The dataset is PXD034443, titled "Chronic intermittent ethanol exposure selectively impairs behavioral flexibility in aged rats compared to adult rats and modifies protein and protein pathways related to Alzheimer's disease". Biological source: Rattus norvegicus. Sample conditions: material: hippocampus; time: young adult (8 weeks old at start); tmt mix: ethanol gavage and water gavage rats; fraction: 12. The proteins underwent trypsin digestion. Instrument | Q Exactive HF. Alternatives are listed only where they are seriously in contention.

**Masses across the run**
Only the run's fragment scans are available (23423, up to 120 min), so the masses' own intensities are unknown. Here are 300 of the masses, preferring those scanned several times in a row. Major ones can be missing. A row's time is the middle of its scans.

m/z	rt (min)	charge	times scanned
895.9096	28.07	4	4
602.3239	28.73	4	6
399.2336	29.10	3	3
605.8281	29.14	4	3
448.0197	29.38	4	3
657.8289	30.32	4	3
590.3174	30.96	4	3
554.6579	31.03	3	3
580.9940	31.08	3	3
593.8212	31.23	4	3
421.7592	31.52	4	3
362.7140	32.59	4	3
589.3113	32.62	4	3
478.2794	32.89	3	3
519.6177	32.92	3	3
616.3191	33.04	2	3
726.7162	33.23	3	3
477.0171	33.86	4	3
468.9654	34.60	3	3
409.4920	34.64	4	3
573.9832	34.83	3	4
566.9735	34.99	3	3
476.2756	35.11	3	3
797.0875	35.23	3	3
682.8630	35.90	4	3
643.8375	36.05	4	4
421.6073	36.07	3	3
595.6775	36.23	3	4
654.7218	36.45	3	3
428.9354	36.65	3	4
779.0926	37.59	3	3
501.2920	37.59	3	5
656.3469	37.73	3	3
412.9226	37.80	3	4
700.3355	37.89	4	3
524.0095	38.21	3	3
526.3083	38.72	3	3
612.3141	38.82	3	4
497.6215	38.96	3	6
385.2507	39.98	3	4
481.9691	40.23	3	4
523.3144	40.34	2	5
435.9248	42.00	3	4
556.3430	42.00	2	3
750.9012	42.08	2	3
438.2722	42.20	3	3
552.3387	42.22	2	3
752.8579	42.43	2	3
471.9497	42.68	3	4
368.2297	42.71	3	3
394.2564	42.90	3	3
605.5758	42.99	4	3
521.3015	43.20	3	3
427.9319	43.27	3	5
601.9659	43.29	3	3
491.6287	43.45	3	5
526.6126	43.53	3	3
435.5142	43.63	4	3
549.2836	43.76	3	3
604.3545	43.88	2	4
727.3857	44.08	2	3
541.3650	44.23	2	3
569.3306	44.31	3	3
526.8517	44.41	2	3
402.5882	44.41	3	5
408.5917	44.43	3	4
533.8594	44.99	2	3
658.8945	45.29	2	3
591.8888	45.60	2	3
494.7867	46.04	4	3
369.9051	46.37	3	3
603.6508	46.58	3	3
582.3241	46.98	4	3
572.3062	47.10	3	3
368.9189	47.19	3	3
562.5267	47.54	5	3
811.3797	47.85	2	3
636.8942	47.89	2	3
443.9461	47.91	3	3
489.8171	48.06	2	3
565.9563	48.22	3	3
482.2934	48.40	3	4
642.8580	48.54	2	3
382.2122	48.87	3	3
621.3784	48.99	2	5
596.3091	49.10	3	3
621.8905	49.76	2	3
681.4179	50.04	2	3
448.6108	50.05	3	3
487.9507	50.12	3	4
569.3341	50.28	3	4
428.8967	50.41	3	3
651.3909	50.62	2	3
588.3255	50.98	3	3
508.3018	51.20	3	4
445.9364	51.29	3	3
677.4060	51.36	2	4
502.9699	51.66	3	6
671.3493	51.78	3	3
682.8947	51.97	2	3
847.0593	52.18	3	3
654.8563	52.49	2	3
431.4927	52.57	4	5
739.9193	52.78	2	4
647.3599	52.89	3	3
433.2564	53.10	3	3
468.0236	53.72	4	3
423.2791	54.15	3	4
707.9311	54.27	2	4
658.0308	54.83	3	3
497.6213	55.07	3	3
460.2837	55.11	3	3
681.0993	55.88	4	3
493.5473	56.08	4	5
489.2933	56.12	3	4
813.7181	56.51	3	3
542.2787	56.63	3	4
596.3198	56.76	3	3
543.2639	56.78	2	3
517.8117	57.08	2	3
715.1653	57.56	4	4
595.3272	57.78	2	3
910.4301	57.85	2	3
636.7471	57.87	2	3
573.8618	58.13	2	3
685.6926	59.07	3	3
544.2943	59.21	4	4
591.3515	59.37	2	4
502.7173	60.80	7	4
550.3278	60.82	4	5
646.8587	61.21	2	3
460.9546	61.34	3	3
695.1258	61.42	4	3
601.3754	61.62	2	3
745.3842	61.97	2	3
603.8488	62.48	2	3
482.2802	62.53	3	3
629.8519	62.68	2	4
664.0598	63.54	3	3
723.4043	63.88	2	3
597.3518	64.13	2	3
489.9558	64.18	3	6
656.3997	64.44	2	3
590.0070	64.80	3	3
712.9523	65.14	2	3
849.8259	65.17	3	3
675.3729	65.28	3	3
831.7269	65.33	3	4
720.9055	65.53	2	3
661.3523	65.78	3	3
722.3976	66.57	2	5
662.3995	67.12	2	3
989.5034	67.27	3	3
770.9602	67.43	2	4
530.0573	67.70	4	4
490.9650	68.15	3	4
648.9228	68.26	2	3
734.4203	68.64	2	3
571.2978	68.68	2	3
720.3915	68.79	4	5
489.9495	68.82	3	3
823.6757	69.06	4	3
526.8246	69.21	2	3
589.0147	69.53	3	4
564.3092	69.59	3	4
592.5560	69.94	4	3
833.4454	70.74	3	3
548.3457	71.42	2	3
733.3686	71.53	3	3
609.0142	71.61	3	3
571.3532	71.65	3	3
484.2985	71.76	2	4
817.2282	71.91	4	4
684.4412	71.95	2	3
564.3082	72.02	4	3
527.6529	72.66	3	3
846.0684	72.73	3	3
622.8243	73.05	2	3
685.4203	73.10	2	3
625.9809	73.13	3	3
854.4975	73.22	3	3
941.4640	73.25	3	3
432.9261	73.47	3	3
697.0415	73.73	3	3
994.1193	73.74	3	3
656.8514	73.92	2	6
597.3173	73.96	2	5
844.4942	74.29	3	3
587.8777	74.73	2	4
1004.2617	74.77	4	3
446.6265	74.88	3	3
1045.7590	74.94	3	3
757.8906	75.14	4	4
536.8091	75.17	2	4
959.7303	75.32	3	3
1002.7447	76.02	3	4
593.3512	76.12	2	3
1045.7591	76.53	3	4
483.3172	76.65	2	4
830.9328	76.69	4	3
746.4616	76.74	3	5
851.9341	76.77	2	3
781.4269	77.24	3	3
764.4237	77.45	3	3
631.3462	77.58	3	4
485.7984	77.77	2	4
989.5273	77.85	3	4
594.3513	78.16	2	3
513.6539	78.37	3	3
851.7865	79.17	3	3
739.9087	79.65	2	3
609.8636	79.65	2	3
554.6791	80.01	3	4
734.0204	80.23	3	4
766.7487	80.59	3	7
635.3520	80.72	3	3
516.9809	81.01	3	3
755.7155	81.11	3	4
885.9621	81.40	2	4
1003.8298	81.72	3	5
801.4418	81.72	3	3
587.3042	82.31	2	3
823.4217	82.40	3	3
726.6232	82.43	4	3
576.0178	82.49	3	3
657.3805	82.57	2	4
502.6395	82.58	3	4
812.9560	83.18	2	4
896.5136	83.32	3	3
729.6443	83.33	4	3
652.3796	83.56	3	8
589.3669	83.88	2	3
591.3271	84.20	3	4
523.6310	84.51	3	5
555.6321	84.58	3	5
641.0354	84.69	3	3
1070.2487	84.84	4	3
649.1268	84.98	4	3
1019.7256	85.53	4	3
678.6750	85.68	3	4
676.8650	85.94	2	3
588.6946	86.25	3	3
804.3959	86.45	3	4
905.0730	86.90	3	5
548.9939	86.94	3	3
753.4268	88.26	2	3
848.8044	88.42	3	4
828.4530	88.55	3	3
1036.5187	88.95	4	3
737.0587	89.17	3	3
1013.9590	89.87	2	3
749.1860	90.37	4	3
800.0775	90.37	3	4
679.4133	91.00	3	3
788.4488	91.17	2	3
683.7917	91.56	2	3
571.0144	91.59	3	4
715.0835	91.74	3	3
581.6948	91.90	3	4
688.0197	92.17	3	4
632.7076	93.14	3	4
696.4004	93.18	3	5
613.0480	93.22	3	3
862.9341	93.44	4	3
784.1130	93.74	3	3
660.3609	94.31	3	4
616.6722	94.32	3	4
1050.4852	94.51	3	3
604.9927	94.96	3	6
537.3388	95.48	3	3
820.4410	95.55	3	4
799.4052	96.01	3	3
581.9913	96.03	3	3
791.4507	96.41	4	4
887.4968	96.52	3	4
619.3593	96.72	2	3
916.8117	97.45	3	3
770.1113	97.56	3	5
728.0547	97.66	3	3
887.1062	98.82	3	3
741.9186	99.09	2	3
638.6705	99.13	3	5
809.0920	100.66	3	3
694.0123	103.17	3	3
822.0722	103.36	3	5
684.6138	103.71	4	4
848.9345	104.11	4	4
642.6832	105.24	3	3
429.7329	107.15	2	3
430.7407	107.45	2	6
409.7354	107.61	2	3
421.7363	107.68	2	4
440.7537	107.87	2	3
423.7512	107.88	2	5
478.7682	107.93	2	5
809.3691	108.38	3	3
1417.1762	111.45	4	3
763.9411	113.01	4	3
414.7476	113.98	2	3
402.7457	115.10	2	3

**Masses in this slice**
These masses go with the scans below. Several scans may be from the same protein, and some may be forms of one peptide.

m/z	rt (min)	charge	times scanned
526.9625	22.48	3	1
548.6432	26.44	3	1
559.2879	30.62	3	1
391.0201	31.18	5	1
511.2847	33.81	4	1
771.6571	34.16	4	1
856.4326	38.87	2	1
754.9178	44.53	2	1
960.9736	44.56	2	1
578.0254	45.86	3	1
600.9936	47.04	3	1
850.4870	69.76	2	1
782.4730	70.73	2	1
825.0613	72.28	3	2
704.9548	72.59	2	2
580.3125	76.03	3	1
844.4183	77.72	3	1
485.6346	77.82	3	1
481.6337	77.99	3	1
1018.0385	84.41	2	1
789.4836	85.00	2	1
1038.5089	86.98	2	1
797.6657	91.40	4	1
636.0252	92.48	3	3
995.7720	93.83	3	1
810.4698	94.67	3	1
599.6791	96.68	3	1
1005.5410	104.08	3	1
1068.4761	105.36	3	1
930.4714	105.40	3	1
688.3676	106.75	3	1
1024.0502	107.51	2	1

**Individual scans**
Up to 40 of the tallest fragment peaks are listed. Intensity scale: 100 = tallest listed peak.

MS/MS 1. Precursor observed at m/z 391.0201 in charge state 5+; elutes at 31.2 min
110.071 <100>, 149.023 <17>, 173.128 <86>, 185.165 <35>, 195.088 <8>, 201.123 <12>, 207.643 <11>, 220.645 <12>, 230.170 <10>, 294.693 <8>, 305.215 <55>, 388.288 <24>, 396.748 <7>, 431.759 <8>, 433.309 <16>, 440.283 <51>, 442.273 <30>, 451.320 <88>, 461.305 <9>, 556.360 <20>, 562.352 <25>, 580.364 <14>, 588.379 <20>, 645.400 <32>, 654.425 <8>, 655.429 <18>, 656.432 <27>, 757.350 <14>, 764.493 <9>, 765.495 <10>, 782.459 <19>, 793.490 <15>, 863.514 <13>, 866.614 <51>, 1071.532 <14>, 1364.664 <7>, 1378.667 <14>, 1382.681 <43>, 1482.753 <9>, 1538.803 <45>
Top hit: (+304.21)-LVTVYC(+57.02)EHGHK(+304.21), confident, 99%
Protein: 2-oxoadipate dehydrogenase complex component E1 (Dhtkd1, Q4KLP0)
Fragment assignments:
imm. H: 110.07
y2++: 294.69
whole tag: 305.22
y1-H2O: 433.31
y1: 451.32
y2: 588.38
y3: 645.40
y4: 782.46
y6: 1071.53
b10-H2O: 1482.75

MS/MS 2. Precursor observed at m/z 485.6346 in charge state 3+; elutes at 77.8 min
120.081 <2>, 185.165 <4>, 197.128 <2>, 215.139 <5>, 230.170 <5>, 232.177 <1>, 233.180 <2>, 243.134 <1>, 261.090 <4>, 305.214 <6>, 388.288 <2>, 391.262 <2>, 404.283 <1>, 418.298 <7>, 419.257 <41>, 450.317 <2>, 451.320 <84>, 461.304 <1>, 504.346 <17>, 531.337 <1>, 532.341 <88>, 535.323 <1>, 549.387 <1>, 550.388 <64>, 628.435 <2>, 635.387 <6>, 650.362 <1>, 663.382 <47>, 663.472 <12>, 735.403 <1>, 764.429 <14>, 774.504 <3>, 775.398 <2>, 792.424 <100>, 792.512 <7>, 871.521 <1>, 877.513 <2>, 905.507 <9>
Top hit: (+304.21)-NLMEIVK(+304.21), confident, 99%
Protein: AP-3 complex subunit delta-1 (Ap3d1, F7F0K5)
Fragment assignments:
EI-CO internal: 215.14
EI internal: 243.13
ME internal: 261.09
whole tag: 305.21
a1: 391.26
b1: 419.26
y1: 451.32
a2: 504.35
b2: 532.34
y2: 550.39
a3: 635.39
b3: 663.38
y3: 663.47
a4: 764.43
y4-H2O: 774.50
b4-NH3: 775.40
b4: 792.42
y4: 792.51
a5: 877.51
b5: 905.51

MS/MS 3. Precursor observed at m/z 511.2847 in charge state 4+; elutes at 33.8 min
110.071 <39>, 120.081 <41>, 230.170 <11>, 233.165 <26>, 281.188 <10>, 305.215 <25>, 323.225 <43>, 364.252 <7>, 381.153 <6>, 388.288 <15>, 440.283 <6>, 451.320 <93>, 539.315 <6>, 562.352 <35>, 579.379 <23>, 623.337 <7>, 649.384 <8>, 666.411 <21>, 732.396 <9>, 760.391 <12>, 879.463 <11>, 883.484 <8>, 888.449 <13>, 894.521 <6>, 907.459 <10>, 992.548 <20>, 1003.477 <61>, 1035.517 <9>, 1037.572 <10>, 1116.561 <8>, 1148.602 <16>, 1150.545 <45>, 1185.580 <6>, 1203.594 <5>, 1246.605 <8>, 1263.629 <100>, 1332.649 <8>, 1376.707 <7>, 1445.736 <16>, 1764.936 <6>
Top hit: (+304.21)-IFSGSSHQDLSQK(+304.21), confident, 99%
Protein: Ribose-phosphate pyrophosphokinase 1 (Prps1, P60892)
Fragment assignments:
imm. H: 110.07
imm. F: 120.08
whole tag: 305.22
HQD internal: 381.15
y1: 451.32
y2-NH3: 562.35
y2: 579.38
y3-NH3: 649.38
y3: 666.41
b6: 883.48
y5: 894.52
b8: 1148.60
b9-NH3: 1246.61
b9: 1263.63
b10: 1376.71
b11-H2O: 1445.74

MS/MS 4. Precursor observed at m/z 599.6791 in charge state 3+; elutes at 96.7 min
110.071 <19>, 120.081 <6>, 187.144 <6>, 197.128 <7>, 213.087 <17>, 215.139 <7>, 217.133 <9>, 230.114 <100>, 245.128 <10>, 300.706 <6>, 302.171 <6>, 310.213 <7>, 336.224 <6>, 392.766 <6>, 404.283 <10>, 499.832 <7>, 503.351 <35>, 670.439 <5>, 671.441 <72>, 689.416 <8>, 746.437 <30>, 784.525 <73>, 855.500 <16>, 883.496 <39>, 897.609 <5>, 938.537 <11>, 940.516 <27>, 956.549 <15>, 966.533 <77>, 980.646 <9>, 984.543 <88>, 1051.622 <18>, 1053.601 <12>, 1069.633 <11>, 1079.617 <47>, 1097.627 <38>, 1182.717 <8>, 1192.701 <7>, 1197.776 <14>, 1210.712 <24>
Top hit: (+304.21)-LEAAGHTLIPFLPN, confident, 99%
Protein: Fatty-acid amide hydrolase 1 (Faah, P97612)
Fragment assignments:
imm. H: 110.07
imm. F: 120.08
TL-CO internal: 187.14
TL-H2O internal: 197.13
y2-NH3: 213.09
TL internal: 215.14
PF-CO internal: 217.13
y2: 230.11
PF internal: 245.13
b4: 689.42
b5: 746.44
a6: 855.50
b6: 883.50
a7: 956.55
b7-H2O: 966.53
b7: 984.54
a8: 1069.63
b8-H2O: 1079.62
b8: 1097.63
a9: 1182.72
b9-H2O: 1192.70
b9: 1210.71

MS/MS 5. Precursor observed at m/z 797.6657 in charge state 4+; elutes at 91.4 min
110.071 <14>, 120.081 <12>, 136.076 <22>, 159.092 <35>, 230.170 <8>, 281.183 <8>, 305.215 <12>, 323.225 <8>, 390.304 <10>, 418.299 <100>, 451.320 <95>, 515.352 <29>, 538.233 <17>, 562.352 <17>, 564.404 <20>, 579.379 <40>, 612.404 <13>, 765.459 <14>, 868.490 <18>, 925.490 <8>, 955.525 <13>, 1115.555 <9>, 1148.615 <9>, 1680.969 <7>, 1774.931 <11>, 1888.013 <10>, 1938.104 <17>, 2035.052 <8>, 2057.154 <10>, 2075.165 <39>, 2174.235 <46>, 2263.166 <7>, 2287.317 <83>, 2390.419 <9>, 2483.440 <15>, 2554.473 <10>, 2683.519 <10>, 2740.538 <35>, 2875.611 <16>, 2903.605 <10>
Top hit: (+304.21)-LPPPMDC(+57.02)PIALHQLM(+15.99)LDC(+57.02)WQK(+304.21), confident, 99%
Protein: receptor protein-tyrosine kinase (Epha4, D3ZZK3)
Fragment assignments:
imm. H: 110.07
imm. W: 159.09
whole tag: 305.22
a1: 390.30
b1: 418.30
y1: 451.32
b2: 515.35
PPPMD internal: 538.23
y2-NH3: 562.35
y2: 579.38
b3: 612.40
y3: 765.46
y4: 925.49
b6: 955.53
b7: 1115.56
b13: 1774.93
b14: 1888.01
b15: 2035.05
b17: 2263.17

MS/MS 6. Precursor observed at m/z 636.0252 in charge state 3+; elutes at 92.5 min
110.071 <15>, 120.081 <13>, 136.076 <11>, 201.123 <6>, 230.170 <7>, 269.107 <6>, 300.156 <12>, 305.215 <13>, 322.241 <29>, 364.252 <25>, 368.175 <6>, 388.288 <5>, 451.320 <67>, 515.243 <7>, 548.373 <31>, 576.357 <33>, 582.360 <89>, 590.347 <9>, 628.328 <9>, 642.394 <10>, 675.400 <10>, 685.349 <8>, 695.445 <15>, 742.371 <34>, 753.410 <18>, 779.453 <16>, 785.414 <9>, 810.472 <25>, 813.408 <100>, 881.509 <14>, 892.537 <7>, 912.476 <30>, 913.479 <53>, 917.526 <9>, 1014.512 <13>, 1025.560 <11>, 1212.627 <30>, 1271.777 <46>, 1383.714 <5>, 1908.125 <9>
Top hit: HMVFLGGAVLADIMK(+304.21), confident, 99%
Protein: Actin-related protein 2 (Actr2, Q5M7U6)
Fragment assignments:
imm. H: 110.07
imm. F: 120.08
b2: 269.11
LAD internal: 300.16
whole tag: 305.22
b3: 368.18
y1: 451.32
b4: 515.24
y2: 582.36
b5: 628.33
b6: 685.35
y3: 695.45
b7: 742.37
a8: 785.41
y4: 810.47
b8: 813.41
y5: 881.51
b9: 912.48
b10: 1025.56

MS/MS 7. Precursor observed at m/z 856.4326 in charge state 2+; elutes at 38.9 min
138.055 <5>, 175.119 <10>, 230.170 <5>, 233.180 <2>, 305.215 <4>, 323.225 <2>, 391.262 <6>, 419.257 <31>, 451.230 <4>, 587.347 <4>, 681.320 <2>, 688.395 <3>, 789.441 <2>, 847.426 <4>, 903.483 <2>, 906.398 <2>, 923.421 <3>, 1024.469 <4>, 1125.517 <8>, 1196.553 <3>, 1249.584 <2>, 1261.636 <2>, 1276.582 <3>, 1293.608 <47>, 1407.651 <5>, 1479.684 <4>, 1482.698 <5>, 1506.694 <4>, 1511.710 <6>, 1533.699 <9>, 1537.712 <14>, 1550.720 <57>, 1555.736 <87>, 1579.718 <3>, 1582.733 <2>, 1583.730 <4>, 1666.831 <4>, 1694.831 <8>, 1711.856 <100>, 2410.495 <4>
Top hit: (+304.21)-NPATTNQTEFER, confident, 99%
Protein: Cyclin-dependent kinase 9 (Cdk9, Q641Z4)
Fragment assignments:
y1: 175.12
whole tag: 305.22
a1: 391.26
b1: 419.26
y3: 451.23
b3: 587.35
y5: 681.32
b4: 688.40
b5: 789.44
precursor-H2O++: 847.43
b6: 903.48
y7-NH3: 906.40
y7: 923.42
y8: 1024.47
y9: 1125.52
y10: 1196.55
b9: 1261.64
y11-NH3: 1276.58
y11: 1293.61
precursor: 1711.86

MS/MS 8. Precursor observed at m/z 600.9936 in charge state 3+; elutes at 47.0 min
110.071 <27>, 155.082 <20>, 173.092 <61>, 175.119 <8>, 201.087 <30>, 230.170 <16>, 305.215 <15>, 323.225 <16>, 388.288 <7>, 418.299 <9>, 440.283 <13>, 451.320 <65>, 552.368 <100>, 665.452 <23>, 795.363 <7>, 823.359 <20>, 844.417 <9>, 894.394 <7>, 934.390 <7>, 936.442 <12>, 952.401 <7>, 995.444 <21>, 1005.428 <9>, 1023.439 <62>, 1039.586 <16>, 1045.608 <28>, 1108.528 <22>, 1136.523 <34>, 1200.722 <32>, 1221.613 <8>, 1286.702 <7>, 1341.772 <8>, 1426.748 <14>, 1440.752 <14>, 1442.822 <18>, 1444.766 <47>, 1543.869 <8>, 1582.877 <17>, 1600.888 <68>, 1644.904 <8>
Top hit: AEGTTYRDELLTK(+304.21), confident, 99%
Protein: AP-3 complex subunit delta-1 (Ap3d1, F7F0K5)
Fragment assignments:
a2: 173.09
b2: 201.09
whole tag: 305.22
y1: 451.32
y2: 552.37
y3: 665.45
b8: 894.39
a9: 995.44
b9-H2O: 1005.43
b9: 1023.44
a10: 1108.53
b10: 1136.52
y8: 1341.77
y9: 1442.82
y10: 1543.87
y11-H2O: 1582.88
y11: 1600.89

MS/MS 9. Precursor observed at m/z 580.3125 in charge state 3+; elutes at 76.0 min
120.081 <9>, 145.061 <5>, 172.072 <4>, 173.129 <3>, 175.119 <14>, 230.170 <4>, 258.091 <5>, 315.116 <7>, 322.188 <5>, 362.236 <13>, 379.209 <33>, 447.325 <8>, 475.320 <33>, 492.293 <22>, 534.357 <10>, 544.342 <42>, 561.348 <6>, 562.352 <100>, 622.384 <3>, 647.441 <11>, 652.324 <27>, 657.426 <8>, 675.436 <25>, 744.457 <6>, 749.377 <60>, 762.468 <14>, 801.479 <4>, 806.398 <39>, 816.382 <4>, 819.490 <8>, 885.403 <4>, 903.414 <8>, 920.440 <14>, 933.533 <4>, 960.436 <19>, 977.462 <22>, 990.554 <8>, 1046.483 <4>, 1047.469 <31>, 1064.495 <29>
Top hit: (+304.21)-GLSISGNGPC(+57.02)LGFR, confident, 99%
Protein: Long-chain-fatty-acid--CoA ligase 6 (Acsl6, P33124)
Fragment assignments:
imm. F: 120.08
SG internal: 145.06
GN internal: 172.07
y1: 175.12
PC(+57.02) internal: 258.09
y2: 322.19
b1: 362.24
y3: 379.21
a2: 447.33
b2: 475.32
y4: 492.29
a3: 534.36
b3-H2O: 544.34
b3: 562.35
a4: 647.44
y5: 652.32
b4-H2O: 657.43
b4: 675.44
b5-H2O: 744.46
y6: 749.38
b5: 762.47
b6-H2O: 801.48
y7: 806.40
b6: 819.49
y8-NH3: 903.41
y8: 920.44
b7: 933.53
y9-NH3: 960.44
y9: 977.46
b8: 990.55
y10-H2O: 1046.48
y10-NH3: 1047.47
y10: 1064.50

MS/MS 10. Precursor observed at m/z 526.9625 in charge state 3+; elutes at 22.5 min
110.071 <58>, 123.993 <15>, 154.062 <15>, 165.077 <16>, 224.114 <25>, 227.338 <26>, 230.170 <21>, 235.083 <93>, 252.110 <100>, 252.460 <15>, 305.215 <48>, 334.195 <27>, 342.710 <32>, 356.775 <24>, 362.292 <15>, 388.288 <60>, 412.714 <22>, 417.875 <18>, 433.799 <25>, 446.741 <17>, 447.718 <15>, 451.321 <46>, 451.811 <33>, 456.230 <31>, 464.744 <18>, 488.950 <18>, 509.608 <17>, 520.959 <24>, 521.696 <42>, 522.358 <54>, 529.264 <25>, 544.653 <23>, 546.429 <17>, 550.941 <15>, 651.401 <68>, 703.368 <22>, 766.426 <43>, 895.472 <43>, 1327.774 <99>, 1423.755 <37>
Top hit: NHK(+304.21)EDEAK(+304.21), confident, 99%
Protein: AP-3 complex subunit delta-1 (Ap3d1, F7F0K5)
Fragment assignments:
imm. H: 110.07
a2: 224.11
b2-NH3: 235.08
b2: 252.11
whole tag: 305.22
b3-NH3++: 334.20
b3++: 342.71
y1: 451.32
b5-NH3++: 456.23
b5++: 464.74
y7+++: 488.95
precursor-H2O+++: 520.96
y2: 522.36
b6++: 529.26
y3: 651.40
y4: 766.43
y5: 895.47
y6: 1327.77

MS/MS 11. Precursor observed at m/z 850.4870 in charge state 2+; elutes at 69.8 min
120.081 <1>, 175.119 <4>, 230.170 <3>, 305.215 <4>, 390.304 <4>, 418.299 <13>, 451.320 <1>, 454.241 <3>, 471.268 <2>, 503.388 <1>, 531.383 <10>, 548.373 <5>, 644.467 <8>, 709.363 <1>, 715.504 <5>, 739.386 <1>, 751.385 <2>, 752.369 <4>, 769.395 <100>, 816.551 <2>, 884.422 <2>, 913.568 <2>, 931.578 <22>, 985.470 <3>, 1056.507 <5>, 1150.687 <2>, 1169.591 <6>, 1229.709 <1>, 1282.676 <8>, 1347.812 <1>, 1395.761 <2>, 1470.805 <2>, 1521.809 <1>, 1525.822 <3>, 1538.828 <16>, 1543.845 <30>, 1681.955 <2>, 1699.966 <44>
Top hit: (+304.21)-LLLATDPGGSPAQR, confident, 99%
Protein: Alpha-tubulin N-acetyltransferase 1 (Atat1, Q6MG11)
Fragment assignments:
y1: 175.12
whole tag: 305.22
a1: 390.30
b1: 418.30
y4-NH3: 454.24
y4: 471.27
a2: 503.39
b2: 531.38
b3: 644.47
b4: 715.50
y8-H2O: 751.39
y8-NH3: 752.37
y8: 769.40
b5: 816.55
y9: 884.42
b6-H2O: 913.57
b6: 931.58
y10: 985.47
y11: 1056.51
y12: 1169.59
b10: 1229.71
y13: 1282.68
precursor: 1699.97

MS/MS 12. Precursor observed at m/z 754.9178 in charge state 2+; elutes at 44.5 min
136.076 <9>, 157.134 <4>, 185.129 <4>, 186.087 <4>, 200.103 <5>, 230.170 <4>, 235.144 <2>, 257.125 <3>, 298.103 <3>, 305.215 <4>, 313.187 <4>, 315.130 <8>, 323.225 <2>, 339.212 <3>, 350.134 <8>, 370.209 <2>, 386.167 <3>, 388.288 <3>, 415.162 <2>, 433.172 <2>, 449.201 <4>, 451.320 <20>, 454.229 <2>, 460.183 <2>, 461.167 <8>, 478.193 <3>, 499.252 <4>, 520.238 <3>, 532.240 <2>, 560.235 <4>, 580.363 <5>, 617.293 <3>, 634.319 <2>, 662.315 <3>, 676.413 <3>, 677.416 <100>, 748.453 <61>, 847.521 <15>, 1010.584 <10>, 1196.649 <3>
Top hit: LAQGEYVAPEK(+304.21), confident, 99%
Protein: Long-chain-fatty-acid--CoA ligase 6 (Acsl6, P33124)
Fragment assignments:
imm. Y: 136.08
a2: 157.13
b2: 185.13
QG internal: 186.09
AQ internal: 200.10
AQG internal: 257.13
whole tag: 305.22
b3: 313.19
QGE internal: 315.13
GEY internal: 350.13
b4: 370.21
AQGE internal: 386.17
GEYV internal: 449.20
y1: 451.32
QGEY internal: 478.19
b5: 499.25
y2: 580.36
a6: 634.32
b6: 662.32
y3: 677.42
y4: 748.45
y5: 847.52
y6: 1010.58
y8: 1196.65

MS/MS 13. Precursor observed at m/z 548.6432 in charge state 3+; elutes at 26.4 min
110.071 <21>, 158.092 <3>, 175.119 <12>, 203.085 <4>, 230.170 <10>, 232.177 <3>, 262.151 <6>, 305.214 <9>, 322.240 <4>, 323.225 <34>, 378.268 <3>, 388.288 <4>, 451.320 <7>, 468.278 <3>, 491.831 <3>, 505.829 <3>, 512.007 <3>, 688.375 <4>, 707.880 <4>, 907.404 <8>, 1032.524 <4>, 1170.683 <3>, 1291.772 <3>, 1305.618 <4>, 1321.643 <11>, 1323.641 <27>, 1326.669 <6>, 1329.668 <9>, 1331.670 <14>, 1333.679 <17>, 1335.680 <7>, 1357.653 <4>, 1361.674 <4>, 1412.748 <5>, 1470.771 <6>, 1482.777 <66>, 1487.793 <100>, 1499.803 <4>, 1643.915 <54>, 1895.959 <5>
Top hit: (+304.21)-K(+304.21)SSVC(+57.02)QNGR, fairly confident, 90%
Protein: Sortilin (Sort1, O54861)
Fragment assignments:
y1-NH3: 158.09
y1: 175.12
whole tag: 305.21
b4++: 505.83
y8: 907.40
b5: 1170.68
precursor: 1643.92

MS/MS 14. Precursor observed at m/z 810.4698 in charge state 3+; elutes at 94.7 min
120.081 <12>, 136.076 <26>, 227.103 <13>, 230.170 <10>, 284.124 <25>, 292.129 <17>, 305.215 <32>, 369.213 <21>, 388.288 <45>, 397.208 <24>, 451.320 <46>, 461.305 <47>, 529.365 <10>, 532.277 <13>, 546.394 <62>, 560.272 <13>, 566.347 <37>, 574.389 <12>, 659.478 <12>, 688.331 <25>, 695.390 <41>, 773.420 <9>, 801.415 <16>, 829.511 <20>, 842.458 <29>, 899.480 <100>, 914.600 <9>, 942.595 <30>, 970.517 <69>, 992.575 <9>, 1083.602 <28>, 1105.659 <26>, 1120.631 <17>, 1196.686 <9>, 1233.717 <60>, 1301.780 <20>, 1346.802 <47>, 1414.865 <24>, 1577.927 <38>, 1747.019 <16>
Top hit: LK(+304.21)PEGLYQLLAGFEDK(+304.21), confident, 99%
Protein: Inosine triphosphate pyrophosphatase (Itpa, D3ZW55)
Fragment assignments:
imm. F: 120.08
imm. Y: 136.08
PE internal: 227.10
PEG internal: 284.12
YQ internal: 292.13
whole tag: 305.22
PEGL internal: 397.21
y1: 451.32
b2-NH3: 529.37
b2: 546.39
PEGLY internal: 560.27
y2: 566.35
PEGLYQ internal: 688.33
y3: 695.39
b5: 829.51
y4: 842.46
y5: 899.48
a6: 914.60
b6: 942.60
y6: 970.52
y7: 1083.60
b7: 1105.66
y8: 1196.69
b8: 1233.72
b9: 1346.80

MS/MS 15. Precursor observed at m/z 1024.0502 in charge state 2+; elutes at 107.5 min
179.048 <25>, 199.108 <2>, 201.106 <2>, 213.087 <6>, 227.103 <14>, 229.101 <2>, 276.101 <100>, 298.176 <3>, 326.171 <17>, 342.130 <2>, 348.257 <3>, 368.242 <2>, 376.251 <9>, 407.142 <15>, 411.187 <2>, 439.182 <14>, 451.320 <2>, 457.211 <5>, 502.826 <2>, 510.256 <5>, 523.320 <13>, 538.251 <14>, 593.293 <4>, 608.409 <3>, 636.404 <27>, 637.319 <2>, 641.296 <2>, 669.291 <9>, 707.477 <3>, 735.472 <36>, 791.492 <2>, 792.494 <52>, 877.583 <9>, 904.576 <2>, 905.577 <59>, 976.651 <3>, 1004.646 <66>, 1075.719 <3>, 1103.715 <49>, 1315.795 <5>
Top hit: (+304.21)-AFLVGIVVPDPEVMPC(+57.02), confident, 99%
Protein: Long-chain-fatty-acid--CoA ligase 6 (Acsl6, P33124)
Fragment assignments:
y1: 179.05
PE-CO internal: 199.11
MP-CO internal: 201.11
PD internal: 213.09
PE internal: 227.10
MP internal: 229.10
y2: 276.10
PEV internal: 326.17
DPE internal: 342.13
a1: 348.26
b1: 376.25
y3: 407.14
PDPE internal: 439.18
PEVM internal: 457.21
b2: 523.32
PDPEV internal: 538.25
a3: 608.41
b3: 636.40
PDPEVM internal: 669.29
a4: 707.48
b4: 735.47
b5: 792.49
a6: 877.58
b6: 905.58
a7: 976.65
b7: 1004.65
a8: 1075.72
b8: 1103.72
b10: 1315.80

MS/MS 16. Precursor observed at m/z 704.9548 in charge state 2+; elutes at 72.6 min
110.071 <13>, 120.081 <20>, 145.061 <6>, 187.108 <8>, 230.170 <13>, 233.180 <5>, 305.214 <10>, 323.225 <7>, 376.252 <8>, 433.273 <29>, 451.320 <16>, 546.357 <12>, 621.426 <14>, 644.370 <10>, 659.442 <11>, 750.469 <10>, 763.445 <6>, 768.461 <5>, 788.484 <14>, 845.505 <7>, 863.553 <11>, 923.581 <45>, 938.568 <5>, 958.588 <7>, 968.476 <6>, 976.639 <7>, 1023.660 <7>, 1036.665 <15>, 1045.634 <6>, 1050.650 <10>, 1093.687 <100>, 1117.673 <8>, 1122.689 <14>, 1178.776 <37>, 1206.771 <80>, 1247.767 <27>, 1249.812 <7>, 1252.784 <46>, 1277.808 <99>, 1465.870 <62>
Top hit: (+304.21)-QILEGLK(+304.21), confident, 99%
Protein: mitogen-activated protein kinase kinase kinase (Map3k5, A0A8I6AEL0)
Fragment assignments:
whole tag: 305.21
b1: 433.27
y1: 451.32
b2: 546.36
y3: 621.43
b3: 659.44
y4: 750.47
b4: 788.48
b5: 845.51
y5: 863.55
b6: 958.59
y6: 976.64

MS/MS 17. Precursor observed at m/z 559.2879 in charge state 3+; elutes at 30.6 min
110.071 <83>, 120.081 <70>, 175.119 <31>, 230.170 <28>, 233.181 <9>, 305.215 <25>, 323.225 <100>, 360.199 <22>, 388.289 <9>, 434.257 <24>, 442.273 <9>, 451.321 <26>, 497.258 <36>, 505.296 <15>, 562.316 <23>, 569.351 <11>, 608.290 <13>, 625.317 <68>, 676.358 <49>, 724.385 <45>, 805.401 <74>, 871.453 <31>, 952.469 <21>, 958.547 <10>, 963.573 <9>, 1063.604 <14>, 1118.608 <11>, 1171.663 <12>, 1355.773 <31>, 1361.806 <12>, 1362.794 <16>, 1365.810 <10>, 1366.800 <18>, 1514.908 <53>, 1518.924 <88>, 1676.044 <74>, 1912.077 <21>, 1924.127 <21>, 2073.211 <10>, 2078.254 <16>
Top hit: (+304.21)-EAGNEFVQHNAR, confident, 99%
Protein: 1-phosphatidylinositol 4,5-bisphosphate phosphodiesterase delta-4 (Plcd4, Q62711)
Fragment assignments:
imm. H: 110.07
imm. F: 120.08
y1: 175.12
whole tag: 305.22
y3: 360.20
b1: 434.26
y4: 497.26
b2: 505.30
b3: 562.32
y5-NH3: 608.29
y5: 625.32
b4: 676.36
y6: 724.39
b5: 805.40
y7: 871.45
b6: 952.47

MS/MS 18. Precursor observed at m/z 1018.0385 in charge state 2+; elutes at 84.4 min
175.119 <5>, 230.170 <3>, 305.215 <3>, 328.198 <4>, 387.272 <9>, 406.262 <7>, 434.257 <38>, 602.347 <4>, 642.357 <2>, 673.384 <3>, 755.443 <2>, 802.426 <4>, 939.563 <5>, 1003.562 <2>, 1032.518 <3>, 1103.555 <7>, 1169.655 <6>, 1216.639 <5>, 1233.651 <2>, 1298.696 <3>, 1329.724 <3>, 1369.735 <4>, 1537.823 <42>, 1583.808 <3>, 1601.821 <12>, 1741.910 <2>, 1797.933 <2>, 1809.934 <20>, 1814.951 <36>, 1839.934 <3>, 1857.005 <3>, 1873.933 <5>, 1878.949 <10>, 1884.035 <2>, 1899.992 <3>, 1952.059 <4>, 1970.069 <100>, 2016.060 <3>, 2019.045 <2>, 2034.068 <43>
Top hit: (+304.21)-EPAAETEALLGM(+15.99)DLVR, confident, 99%
Protein: Secernin-1 (Scrn1, Q6AY84)
Fragment assignments:
y1: 175.12
whole tag: 305.22
y3: 387.27
a1: 406.26
b1: 434.26
b3: 602.35
y6-CH4SO: 642.36
b4: 673.38
y7-CH4SO: 755.44
b5: 802.43
y9-CH4SO: 939.56
y9: 1003.56
b7: 1032.52
b8: 1103.56
y11-CH4SO: 1169.66
b9: 1216.64
y11: 1233.65
y12-CH4SO: 1298.70
b10: 1329.72
y13-CH4SO: 1369.74
y15-CH4SO: 1537.82
y15-H2O: 1583.81
y15: 1601.82

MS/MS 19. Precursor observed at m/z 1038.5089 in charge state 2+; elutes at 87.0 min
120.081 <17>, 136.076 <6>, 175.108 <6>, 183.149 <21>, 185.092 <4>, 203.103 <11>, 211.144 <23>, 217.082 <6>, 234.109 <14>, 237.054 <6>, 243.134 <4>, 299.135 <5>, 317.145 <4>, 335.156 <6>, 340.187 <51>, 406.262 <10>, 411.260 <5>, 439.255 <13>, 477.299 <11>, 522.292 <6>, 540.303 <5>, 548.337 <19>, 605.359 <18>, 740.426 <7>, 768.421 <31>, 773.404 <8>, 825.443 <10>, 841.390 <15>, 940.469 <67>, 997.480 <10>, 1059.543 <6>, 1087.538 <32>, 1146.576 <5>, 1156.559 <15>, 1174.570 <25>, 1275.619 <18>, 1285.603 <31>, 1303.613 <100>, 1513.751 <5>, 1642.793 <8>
Top hit: (+304.21)-TAAGYGDFSEPLEVTTN, confident, 99%
Protein: receptor protein-tyrosine kinase (Epha4, D3ZZK3)
Fragment assignments:
imm. F: 120.08
imm. Y: 136.08
TT-CO internal: 175.11
PL-CO internal: 183.15
TT-H2O internal: 185.09
TT internal: 203.10
PL internal: 211.14
y2-NH3: 217.08
y2: 234.11
LE internal: 243.13
y3-H2O: 317.15
y3: 335.16
EPL internal: 340.19
b1: 406.26
PLEV internal: 439.26
b2: 477.30
PLEVT internal: 540.30
b3: 548.34
b4: 605.36
a5: 740.43
b5: 768.42
y7: 773.40
b6: 825.44
b7: 940.47
a8: 1059.54
b8: 1087.54
a9: 1146.58
b9-H2O: 1156.56
b9: 1174.57
a10: 1275.62
b10-H2O: 1285.60
b10: 1303.61
b12: 1513.75
b13: 1642.79

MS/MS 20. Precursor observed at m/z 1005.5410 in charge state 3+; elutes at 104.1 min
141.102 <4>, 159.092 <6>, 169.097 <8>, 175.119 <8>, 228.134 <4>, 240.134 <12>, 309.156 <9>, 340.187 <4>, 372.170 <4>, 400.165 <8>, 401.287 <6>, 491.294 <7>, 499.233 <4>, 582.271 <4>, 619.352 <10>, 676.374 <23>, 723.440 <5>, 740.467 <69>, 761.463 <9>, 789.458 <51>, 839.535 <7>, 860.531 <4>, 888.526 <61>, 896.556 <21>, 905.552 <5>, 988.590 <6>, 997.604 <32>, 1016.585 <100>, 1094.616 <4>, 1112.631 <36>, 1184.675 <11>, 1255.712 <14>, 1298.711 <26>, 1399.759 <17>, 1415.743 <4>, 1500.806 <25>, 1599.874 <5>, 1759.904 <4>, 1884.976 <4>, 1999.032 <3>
Top hit: (+304.21)-WQGLVQPAAC(+57.02)VTTWDTGVPLELLR, confident, 99%
Protein: 2-oxoadipate dehydrogenase complex component E1 (Dhtkd1, Q4KLP0)
Fragment assignments:
PA-CO internal: 141.10
imm. W: 159.09
PA internal: 169.10
y1: 175.12
VQ internal: 228.13
PAA internal: 240.13
PLE internal: 340.19
PAAC(+57.02) internal: 400.17
y3: 401.29
b1: 491.29
PAAC(+57.02)V internal: 499.23
b2: 619.35
b3: 676.37
y6-NH3: 723.44
y6: 740.47
a4: 761.46
b4: 789.46
y7: 839.54
a5: 860.53
b5: 888.53
y8: 896.56
a6: 988.59
y9: 997.60
b6: 1016.59
y10-H2O: 1094.62
y10: 1112.63
b8: 1184.68
b9: 1255.71
y11: 1298.71
y12: 1399.76
b10: 1415.74
y13: 1500.81
y14: 1599.87
y15: 1759.90
b14-H2O: 1884.98
y18: 1999.03

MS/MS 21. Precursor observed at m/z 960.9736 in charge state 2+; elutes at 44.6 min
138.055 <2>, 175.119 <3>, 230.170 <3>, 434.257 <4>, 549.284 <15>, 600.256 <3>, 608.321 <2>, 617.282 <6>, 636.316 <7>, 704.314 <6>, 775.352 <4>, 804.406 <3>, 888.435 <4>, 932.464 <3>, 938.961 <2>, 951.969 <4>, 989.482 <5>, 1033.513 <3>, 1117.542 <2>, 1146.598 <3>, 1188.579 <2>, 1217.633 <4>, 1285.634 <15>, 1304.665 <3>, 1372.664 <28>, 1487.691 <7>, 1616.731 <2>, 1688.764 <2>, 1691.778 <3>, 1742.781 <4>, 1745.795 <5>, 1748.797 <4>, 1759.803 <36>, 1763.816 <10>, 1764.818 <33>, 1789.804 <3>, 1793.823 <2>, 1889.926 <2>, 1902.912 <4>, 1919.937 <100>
Top hit: (+304.21)-EDSPAQTLASPNAC(+57.02)R, confident, 99%
Protein: TBC1 domain family, member 15 (Tbc1d15, F7EZ89)
Fragment assignments:
y1: 175.12
b1: 434.26
b2: 549.28
y5-NH3: 600.26
a3: 608.32
y5: 617.28
b3: 636.32
y6: 704.31
y7: 775.35
b5: 804.41
y8: 888.44
b6: 932.46
precursor-H2O++: 951.97
y9: 989.48
b7: 1033.51
y10: 1117.54
b8: 1146.60
y11: 1188.58
b9: 1217.63
y12: 1285.63
b10: 1304.67
y13: 1372.66
y14: 1487.69

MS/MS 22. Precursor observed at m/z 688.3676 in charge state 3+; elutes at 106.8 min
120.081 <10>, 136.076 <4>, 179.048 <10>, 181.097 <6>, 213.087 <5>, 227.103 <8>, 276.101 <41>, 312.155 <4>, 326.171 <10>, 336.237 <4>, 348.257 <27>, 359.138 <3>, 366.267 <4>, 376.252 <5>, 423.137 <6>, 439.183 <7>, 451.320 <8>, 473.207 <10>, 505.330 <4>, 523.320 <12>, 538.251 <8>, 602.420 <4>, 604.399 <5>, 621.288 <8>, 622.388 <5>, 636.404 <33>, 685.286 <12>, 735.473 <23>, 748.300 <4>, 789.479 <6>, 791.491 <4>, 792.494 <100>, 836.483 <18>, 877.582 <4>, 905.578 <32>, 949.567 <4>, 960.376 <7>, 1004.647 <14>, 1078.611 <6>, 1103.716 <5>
Against scan 15, the neutral mass is about 16.00 Da heavier. Recurring here: that scan's b3, b4, b5, b6, b7, b8, y1 and y2. Shifted by that mass: that scan's y3 to 423.14.
Top hit: (+304.21)-AFLVGIVVPDPEVM(+15.99)PC(+57.02), confident, 99%
Protein: Long-chain-fatty-acid--CoA ligase 6 (Acsl6, P33124)
Fragment assignments:
imm. F: 120.08
y1: 179.05
PD internal: 213.09
PE internal: 227.10
y2: 276.10
VPD internal: 312.16
PEV internal: 326.17
a1: 348.26
y3-CH4SO: 359.14
b1: 376.25
y3: 423.14
PDPE internal: 439.18
PEVM(+15.99) internal: 473.21
b2: 523.32
PDPEV internal: 538.25
b3: 636.40
PDPEVM(+15.99) internal: 685.29
b4: 735.47
y6: 748.30
b5: 792.49
a6: 877.58
b6: 905.58
y8: 960.38
b7: 1004.65
b8: 1103.72

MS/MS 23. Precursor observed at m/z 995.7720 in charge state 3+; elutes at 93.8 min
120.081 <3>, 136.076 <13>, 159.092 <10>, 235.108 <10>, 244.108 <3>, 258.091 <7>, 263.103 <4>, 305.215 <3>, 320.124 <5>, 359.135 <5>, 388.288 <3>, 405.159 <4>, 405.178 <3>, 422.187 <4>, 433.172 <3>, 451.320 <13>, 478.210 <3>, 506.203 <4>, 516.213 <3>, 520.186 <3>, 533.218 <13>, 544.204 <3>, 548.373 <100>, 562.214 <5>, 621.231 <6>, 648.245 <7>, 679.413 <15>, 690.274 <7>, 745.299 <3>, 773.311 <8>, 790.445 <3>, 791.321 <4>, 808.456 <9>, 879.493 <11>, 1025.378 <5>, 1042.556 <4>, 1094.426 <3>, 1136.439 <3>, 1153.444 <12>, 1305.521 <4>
Top hit: DFGWDPC(+57.02)FQPDGYEQTYAEMPK(+304.21), confident, 99%
Protein: Inosine triphosphate pyrophosphatase (Itpa, D3ZW55)
Fragment assignments:
imm. F: 120.08
imm. Y: 136.08
imm. W: 159.09
a2: 235.11
GW internal: 244.11
PC(+57.02) internal: 258.09
b2: 263.10
whole tag: 305.22
b3: 320.12
GWD internal: 359.14
PC(+57.02)F internal: 405.16
PDGY internal: 433.17
y1: 451.32
a4: 478.21
b4: 506.20
DPC(+57.02)F internal: 520.19
PC(+57.02)FQ internal: 533.22
y2: 548.37
PDGYE internal: 562.21
b5: 621.23
y3: 679.41
PDGYEQ internal: 690.27
PC(+57.02)FQPD internal: 745.30
y4-H2O: 790.45
y4: 808.46
y5: 879.49
b8: 1025.38
y6: 1042.56
b9: 1153.44

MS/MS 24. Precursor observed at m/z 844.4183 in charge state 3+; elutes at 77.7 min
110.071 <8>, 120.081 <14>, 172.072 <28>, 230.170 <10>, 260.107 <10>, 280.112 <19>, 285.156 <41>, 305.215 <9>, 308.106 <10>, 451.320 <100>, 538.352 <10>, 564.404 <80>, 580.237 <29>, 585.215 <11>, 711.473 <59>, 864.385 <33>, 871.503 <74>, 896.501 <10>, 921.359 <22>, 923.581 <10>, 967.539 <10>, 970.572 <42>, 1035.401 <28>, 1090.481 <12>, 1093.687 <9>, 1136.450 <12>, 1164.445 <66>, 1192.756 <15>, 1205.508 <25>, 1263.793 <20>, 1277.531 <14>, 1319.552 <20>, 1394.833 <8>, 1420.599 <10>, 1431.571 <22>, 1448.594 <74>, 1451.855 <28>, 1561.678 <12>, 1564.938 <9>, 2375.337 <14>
Top hit: NGLPEHTDPEDNEIVC(+57.02)FLK(+304.21), confident, 99%
Protein: GTPase activating protein and VPS9 domains 1 (Gapvd1, A0A8I5Y674)
Fragment assignments:
imm. H: 110.07
imm. F: 120.08
b2: 172.07
VC(+57.02) internal: 260.11
C(+57.02)F-CO internal: 280.11
b3: 285.16
whole tag: 305.22
C(+57.02)F internal: 308.11
y1: 451.32
y2: 564.40
PEHTD internal: 580.24
PEDNE internal: 585.22
y3: 711.47
b8: 864.39
y4: 871.50
y5: 970.57
b10: 1090.48
b11: 1205.51
b12: 1319.55
a13: 1420.60
b13-NH3: 1431.57
b13: 1448.59
b14: 1561.68

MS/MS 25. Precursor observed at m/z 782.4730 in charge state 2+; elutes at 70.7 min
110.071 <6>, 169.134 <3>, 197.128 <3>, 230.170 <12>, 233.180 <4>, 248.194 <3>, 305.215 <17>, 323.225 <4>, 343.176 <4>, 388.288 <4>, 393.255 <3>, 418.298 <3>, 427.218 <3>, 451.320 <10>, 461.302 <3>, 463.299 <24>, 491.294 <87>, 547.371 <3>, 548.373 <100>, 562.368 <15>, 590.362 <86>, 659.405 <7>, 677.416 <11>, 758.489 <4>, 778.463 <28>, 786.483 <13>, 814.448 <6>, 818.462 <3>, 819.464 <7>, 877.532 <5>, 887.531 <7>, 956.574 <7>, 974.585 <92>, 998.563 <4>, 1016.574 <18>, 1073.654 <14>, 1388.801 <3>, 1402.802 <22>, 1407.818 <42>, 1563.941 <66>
Top hit: (+304.21)-WVPVTEPK(+304.21), confident, 99%
Protein: B-cell CLL/lymphoma 7 protein family member A (Bcl7a, A0A0G2K1R2)
Fragment assignments:
VP-CO internal: 169.13
VP internal: 197.13
whole tag: 305.22
PVTE internal: 427.22
y1: 451.32
a1: 463.30
b1: 491.29
y2: 548.37
a2: 562.37
b2: 590.36
y3-H2O: 659.41
y3: 677.42
a4: 758.49
y4: 778.46
b4: 786.48
y5: 877.53
b5: 887.53
y6-H2O: 956.57
y6: 974.59
b6-H2O: 998.56
b6: 1016.57
y7: 1073.65
precursor: 1563.94

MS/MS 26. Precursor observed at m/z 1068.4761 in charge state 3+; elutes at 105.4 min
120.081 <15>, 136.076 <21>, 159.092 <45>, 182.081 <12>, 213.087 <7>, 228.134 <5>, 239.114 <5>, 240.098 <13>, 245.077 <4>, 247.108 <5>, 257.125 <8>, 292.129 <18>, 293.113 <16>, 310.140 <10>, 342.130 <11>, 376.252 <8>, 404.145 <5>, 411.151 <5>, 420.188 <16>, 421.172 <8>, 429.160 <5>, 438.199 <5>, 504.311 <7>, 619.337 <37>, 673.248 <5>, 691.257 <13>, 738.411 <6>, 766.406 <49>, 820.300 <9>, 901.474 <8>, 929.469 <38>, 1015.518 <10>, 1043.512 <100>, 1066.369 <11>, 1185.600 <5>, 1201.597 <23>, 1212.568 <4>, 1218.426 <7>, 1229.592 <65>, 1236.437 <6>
Top hit: (+304.21)-AQDFYNWPDESFDEMDSTLAVQQY, fairly confident, 90%
Protein: MOB-like protein phocein (Mob4, Q9QYW3)
Fragment assignments:
imm. F: 120.08
imm. Y: 136.08
imm. W: 159.09
y1: 182.08
PD internal: 213.09
VQ internal: 228.13
DE internal: 245.08
QQ internal: 257.13
y2-H2O: 292.13
y2-NH3: 293.11
y2: 310.14
PDE internal: 342.13
b1: 376.25
y3-H2O: 420.19
y3-NH3: 421.17
PDES internal: 429.16
y3: 438.20
b2: 504.31
b3: 619.34
PDESFD internal: 691.26
a4: 738.41
b4: 766.41
a5: 901.47
b5: 929.47
a6: 1015.52
b6: 1043.51
a7: 1201.60
b7-NH3: 1212.57
b7: 1229.59

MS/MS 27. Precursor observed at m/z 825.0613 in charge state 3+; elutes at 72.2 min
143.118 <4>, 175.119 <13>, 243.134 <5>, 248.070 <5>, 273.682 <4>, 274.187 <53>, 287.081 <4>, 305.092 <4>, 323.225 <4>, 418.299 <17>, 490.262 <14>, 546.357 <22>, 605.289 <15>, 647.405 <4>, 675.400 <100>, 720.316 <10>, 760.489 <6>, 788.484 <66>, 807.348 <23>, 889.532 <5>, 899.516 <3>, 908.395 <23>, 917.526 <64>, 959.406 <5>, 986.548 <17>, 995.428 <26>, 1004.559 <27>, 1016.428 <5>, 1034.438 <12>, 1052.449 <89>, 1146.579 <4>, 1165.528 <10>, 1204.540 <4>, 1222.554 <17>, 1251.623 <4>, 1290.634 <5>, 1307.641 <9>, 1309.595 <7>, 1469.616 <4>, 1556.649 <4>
Top hit: (+304.21)-LQELESC(+57.02)SGLGSTSDDTDVR, confident, 99%
Protein: GTPase activating protein and VPS9 domains 1 (Gapvd1, A0A8I5Y674)
Fragment assignments:
y1: 175.12
EL internal: 243.13
SC(+57.02) internal: 248.07
y2: 274.19
C(+57.02)SG-H2O internal: 287.08
C(+57.02)SG internal: 305.09
b1: 418.30
y4: 490.26
b2: 546.36
y5: 605.29
a3: 647.41
b3: 675.40
y6: 720.32
a4: 760.49
b4: 788.48
y7: 807.35
a5: 889.53
b5-H2O: 899.52
y8: 908.40
b5: 917.53
b6-H2O: 986.55
y9: 995.43
b6: 1004.56
y10-H2O: 1034.44
y10: 1052.45
b7-H2O: 1146.58
y11: 1165.53
y12-H2O: 1204.54
y12: 1222.55
b8: 1251.62
b9-H2O: 1290.63
y13: 1309.60
y14: 1469.62
y15: 1556.65

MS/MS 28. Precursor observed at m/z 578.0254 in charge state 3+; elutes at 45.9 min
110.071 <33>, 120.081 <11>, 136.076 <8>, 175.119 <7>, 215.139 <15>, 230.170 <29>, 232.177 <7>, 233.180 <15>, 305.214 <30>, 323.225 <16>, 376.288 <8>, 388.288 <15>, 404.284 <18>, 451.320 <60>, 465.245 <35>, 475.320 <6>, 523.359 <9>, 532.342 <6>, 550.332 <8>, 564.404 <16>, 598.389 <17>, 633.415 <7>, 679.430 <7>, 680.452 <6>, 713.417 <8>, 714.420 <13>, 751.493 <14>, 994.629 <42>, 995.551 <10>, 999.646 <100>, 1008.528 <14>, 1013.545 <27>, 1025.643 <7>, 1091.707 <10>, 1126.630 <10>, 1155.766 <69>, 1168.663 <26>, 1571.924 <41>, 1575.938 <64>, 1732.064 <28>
Top hit: (+304.21)-K(+304.21)C(+57.02)GVDIK(+304.21), fairly confident, 90%
Protein: Long-chain-fatty-acid--CoA ligase 6 (Acsl6, P33124)
Fragment assignments:
whole tag: 305.21
y1: 451.32
y2: 564.40
y3: 679.43
y6: 995.55
b5: 1168.66
precursor: 1732.06

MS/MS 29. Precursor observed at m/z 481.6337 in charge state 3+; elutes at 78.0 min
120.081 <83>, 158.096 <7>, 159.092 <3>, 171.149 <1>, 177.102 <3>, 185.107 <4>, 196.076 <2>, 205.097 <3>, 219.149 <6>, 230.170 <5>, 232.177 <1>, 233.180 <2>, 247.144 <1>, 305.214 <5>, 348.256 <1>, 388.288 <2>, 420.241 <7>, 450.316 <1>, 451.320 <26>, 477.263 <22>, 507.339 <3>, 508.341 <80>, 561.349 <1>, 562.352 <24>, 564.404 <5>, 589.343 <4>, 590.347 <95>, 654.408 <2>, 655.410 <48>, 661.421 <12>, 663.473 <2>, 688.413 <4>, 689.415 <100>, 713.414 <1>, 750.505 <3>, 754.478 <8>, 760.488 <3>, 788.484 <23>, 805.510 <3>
Top hit: (+304.21)-DGLVVFGK(+304.21), confident, 99%
Protein: Secernin-1 (Scrn1, Q6AY84)
Fragment assignments:
imm. F: 120.08
FG-CO internal: 177.10
FG internal: 205.10
VF-CO internal: 219.15
VF internal: 247.14
whole tag: 305.21
b1: 420.24
y1: 451.32
b2: 477.26
y2: 508.34
a3: 562.35
b3: 590.35
y3: 655.41
a4: 661.42
b4: 689.42
y4: 754.48
a5: 760.49
b5: 788.48

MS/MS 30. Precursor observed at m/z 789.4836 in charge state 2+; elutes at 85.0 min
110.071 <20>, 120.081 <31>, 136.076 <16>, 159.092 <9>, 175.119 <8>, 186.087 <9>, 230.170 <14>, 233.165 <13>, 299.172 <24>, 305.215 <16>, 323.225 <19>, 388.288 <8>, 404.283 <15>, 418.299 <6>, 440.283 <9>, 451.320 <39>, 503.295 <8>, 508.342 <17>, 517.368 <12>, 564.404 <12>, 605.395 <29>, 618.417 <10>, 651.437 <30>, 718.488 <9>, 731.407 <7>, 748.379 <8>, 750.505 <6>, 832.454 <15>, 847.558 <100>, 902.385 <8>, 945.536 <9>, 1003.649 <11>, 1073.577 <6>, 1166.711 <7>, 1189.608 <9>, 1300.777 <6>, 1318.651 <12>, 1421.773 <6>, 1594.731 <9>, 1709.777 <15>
Top hit: QGLLYGVPVSLK(+304.21), confident, 99%
Protein: Fatty-acid amide hydrolase 1 (Faah, P97612)
Fragment assignments:
imm. Y: 136.08
b2: 186.09
b3: 299.17
whole tag: 305.22
y1: 451.32
y2: 564.40
y3: 651.44
b7: 731.41
y4: 750.51
y5: 847.56
y7: 1003.65
y8: 1166.71

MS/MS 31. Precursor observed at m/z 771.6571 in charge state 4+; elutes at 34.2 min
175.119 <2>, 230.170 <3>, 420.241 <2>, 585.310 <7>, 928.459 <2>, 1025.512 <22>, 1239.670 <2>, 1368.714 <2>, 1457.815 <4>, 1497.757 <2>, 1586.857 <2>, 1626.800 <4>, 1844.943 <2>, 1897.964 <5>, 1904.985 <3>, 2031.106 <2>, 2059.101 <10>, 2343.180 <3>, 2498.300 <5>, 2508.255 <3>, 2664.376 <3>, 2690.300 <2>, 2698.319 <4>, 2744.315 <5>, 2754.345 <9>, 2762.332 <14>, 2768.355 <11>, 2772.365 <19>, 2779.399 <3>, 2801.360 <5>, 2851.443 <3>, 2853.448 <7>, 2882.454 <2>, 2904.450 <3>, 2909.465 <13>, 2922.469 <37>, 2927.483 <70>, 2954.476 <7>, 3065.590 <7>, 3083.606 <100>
Top hit: (+304.21)-DK(+304.21)EEEEEEK(+304.21)PGTGQPAGANR, fairly confident, 90%
Protein: Crystallin beta-gamma domain containing 3 (Crybg3, M0RDY6)
Fragment assignments:
y1: 175.12
b1: 420.24
y6: 585.31
y10: 928.46
y11: 1025.51
b5: 1239.67
b6: 1368.71
y12: 1457.82
b7: 1497.76
y13: 1586.86
b8: 1626.80
y15: 1844.94
a9: 2031.11
b9: 2059.10
y19: 2664.38
precursor: 3083.61

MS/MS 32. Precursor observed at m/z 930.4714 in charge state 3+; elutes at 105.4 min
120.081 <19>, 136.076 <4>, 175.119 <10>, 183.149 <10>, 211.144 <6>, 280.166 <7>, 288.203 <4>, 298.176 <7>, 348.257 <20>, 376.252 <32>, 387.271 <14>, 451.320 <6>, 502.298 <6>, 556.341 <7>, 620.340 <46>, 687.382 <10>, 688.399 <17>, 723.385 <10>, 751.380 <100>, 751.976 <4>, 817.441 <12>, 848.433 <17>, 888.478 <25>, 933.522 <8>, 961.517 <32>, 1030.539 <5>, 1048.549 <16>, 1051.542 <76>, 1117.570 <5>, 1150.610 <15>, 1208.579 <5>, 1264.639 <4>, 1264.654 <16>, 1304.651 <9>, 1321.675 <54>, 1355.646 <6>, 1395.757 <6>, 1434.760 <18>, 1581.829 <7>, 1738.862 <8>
Top hit: (+304.21)-APM(+15.99)MPLSC(+57.02)FLGNVYAESVDVIR, tentative, 50%; alternatively (+304.21)-APM(+15.99)MPLSC(+57.02)FLGNVYAESVDVLR, tentative, 50%
Leucine and isoleucine cannot be told apart here.
Protein: Phagosome assembly factor 1 (Phaf1, O08654)
Fragment assignments for the leading candidate:
imm. F: 120.08
imm. Y: 136.08
y1: 175.12
PL-CO internal: 183.15
PL internal: 211.14
PLS-H2O internal: 280.17
y2: 288.20
PLS internal: 298.18
a1: 348.26
b1: 376.25
y3: 387.27
y4: 502.30
b3-CH4SO: 556.34
b3: 620.34
b4-CH4SO: 687.38
y6: 688.40
a4: 723.39
b4: 751.38
y7: 817.44
b5: 848.43
y8: 888.48
a6: 933.52
b6: 961.52
b7-H2O: 1030.54
b7: 1048.55
y9: 1051.54
y10: 1150.61
b8: 1208.58
y11: 1264.65
y12-NH3: 1304.65
y12: 1321.68
b9: 1355.65
y13: 1434.76
y14: 1581.83
b13: 1738.86

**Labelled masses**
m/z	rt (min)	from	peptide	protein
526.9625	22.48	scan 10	NHK(+304.21)EDEAK(+304.21)	Ap3d1
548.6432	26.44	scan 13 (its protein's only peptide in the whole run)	(+304.21)-K(+304.21)SSVC(+57.02)QNGR	Sort1 (rests on one peptide)
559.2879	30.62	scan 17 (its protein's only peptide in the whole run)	(+304.21)-EAGNEFVQHNAR	Plcd4 (rests on one peptide)
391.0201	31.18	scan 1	(+304.21)-LVTVYC(+57.02)EHGHK(+304.21)	Dhtkd1
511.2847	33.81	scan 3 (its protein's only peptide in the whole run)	(+304.21)-IFSGSSHQDLSQK(+304.21)	Prps1 (rests on one peptide)
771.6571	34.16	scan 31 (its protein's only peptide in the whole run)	(+304.21)-DK(+304.21)EEEEEEK(+304.21)PGTGQPAGANR	Crybg3 (rests on one peptide)
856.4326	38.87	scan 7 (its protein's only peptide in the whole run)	(+304.21)-NPATTNQTEFER	Cdk9 (rests on one peptide)
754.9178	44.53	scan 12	LAQGEYVAPEK(+304.21)	Acsl6
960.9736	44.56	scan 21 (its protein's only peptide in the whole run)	(+304.21)-EDSPAQTLASPNAC(+57.02)R	Tbc1d15 (rests on one peptide)
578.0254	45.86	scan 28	(+304.21)-K(+304.21)C(+57.02)GVDIK(+304.21)	Acsl6
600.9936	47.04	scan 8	AEGTTYRDELLTK(+304.21)	Ap3d1
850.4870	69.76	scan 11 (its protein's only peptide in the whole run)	(+304.21)-LLLATDPGGSPAQR	Atat1 (rests on one peptide)
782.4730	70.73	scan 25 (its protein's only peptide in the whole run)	(+304.21)-WVPVTEPK(+304.21)	Bcl7a (rests on one peptide)
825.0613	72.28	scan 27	(+304.21)-LQELESC(+57.02)SGLGSTSDDTDVR	Gapvd1
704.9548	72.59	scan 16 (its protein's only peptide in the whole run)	(+304.21)-QILEGLK(+304.21)	Map3k5 (rests on one peptide)
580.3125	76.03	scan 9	(+304.21)-GLSISGNGPC(+57.02)LGFR	Acsl6
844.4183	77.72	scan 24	NGLPEHTDPEDNEIVC(+57.02)FLK(+304.21)	Gapvd1
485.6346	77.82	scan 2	(+304.21)-NLMEIVK(+304.21)	Ap3d1
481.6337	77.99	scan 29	(+304.21)-DGLVVFGK(+304.21)	Scrn1
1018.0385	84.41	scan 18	(+304.21)-EPAAETEALLGM(+15.99)DLVR	Scrn1
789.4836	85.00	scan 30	QGLLYGVPVSLK(+304.21)	Faah
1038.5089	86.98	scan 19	(+304.21)-TAAGYGDFSEPLEVTTN	Epha4
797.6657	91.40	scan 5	(+304.21)-LPPPMDC(+57.02)PIALHQLM(+15.99)LDC(+57.02)WQK(+304.21)	Epha4
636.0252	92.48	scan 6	HMVFLGGAVLADIMK(+304.21)	Actr2
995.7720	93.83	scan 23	DFGWDPC(+57.02)FQPDGYEQTYAEMPK(+304.21)	Itpa
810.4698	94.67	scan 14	LK(+304.21)PEGLYQLLAGFEDK(+304.21)	Itpa
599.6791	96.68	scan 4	(+304.21)-LEAAGHTLIPFLPN	Faah
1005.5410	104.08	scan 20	(+304.21)-WQGLVQPAAC(+57.02)VTTWDTGVPLELLR	Dhtkd1
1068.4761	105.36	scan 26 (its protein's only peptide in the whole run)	(+304.21)-AQDFYNWPDESFDEMDSTLAVQQY	Mob4 (rests on one peptide)
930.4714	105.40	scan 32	(+304.21)-APM(+15.99)MPLSC(+57.02)FLGNVYAESVDVIR (I or L uncertain)	Phaf1
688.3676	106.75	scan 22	(+304.21)-AFLVGIVVPDPEVM(+15.99)PC(+57.02)	Acsl6
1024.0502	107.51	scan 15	(+304.21)-AFLVGIVVPDPEVMPC(+57.02)	Acsl6

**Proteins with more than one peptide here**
- Scans 1 and 20: 2 peptides of 2-oxoadipate dehydrogenase complex component E1 (Dhtkd1, Q4KLP0). These scans cover residues 59-69 and 509-532 of its 920 residues.
- Scans 2, 8 and 10: 3 peptides of AP-3 complex subunit delta-1 (Ap3d1, F7F0K5). These scans cover residues 27-34, 372-378 and 387-399 of its 1204 residues.
- Scans 4 and 30: 2 peptides of Fatty-acid amide hydrolase 1 (Faah, P97612). These scans cover residues 131-142 and 353-366 of its 579 residues.
- Scans 5 and 19: 2 peptides of receptor protein-tyrosine kinase (Epha4, D3ZZK3). These scans cover residues 517-533 and 843-863 of its 986 residues.
- Scans 9, 12, 15, 22 and 28: 4 peptides of Long-chain-fatty-acid--CoA ligase 6 (Acsl6, P33124). These scans cover residues 99-112, 240-246, 562-572 and 595-610 of its 697 residues.
- Scans 14 and 23: 2 peptides of Inosine triphosphate pyrophosphatase (Itpa, D3ZW55). These scans cover residues 95-110 and 148-169 of its 198 residues.
- Scans 18 and 29: 2 peptides of Secernin-1 (Scrn1, Q6AY84). These scans cover residues 19-26 and 99-114 of its 414 residues.
- Scans 24 and 27: 2 peptides of GTPase activating protein and VPS9 domains 1 (Gapvd1, A0A8I5Y674). These scans cover residues 762-781 and 1124-1142 of its 1457 residues.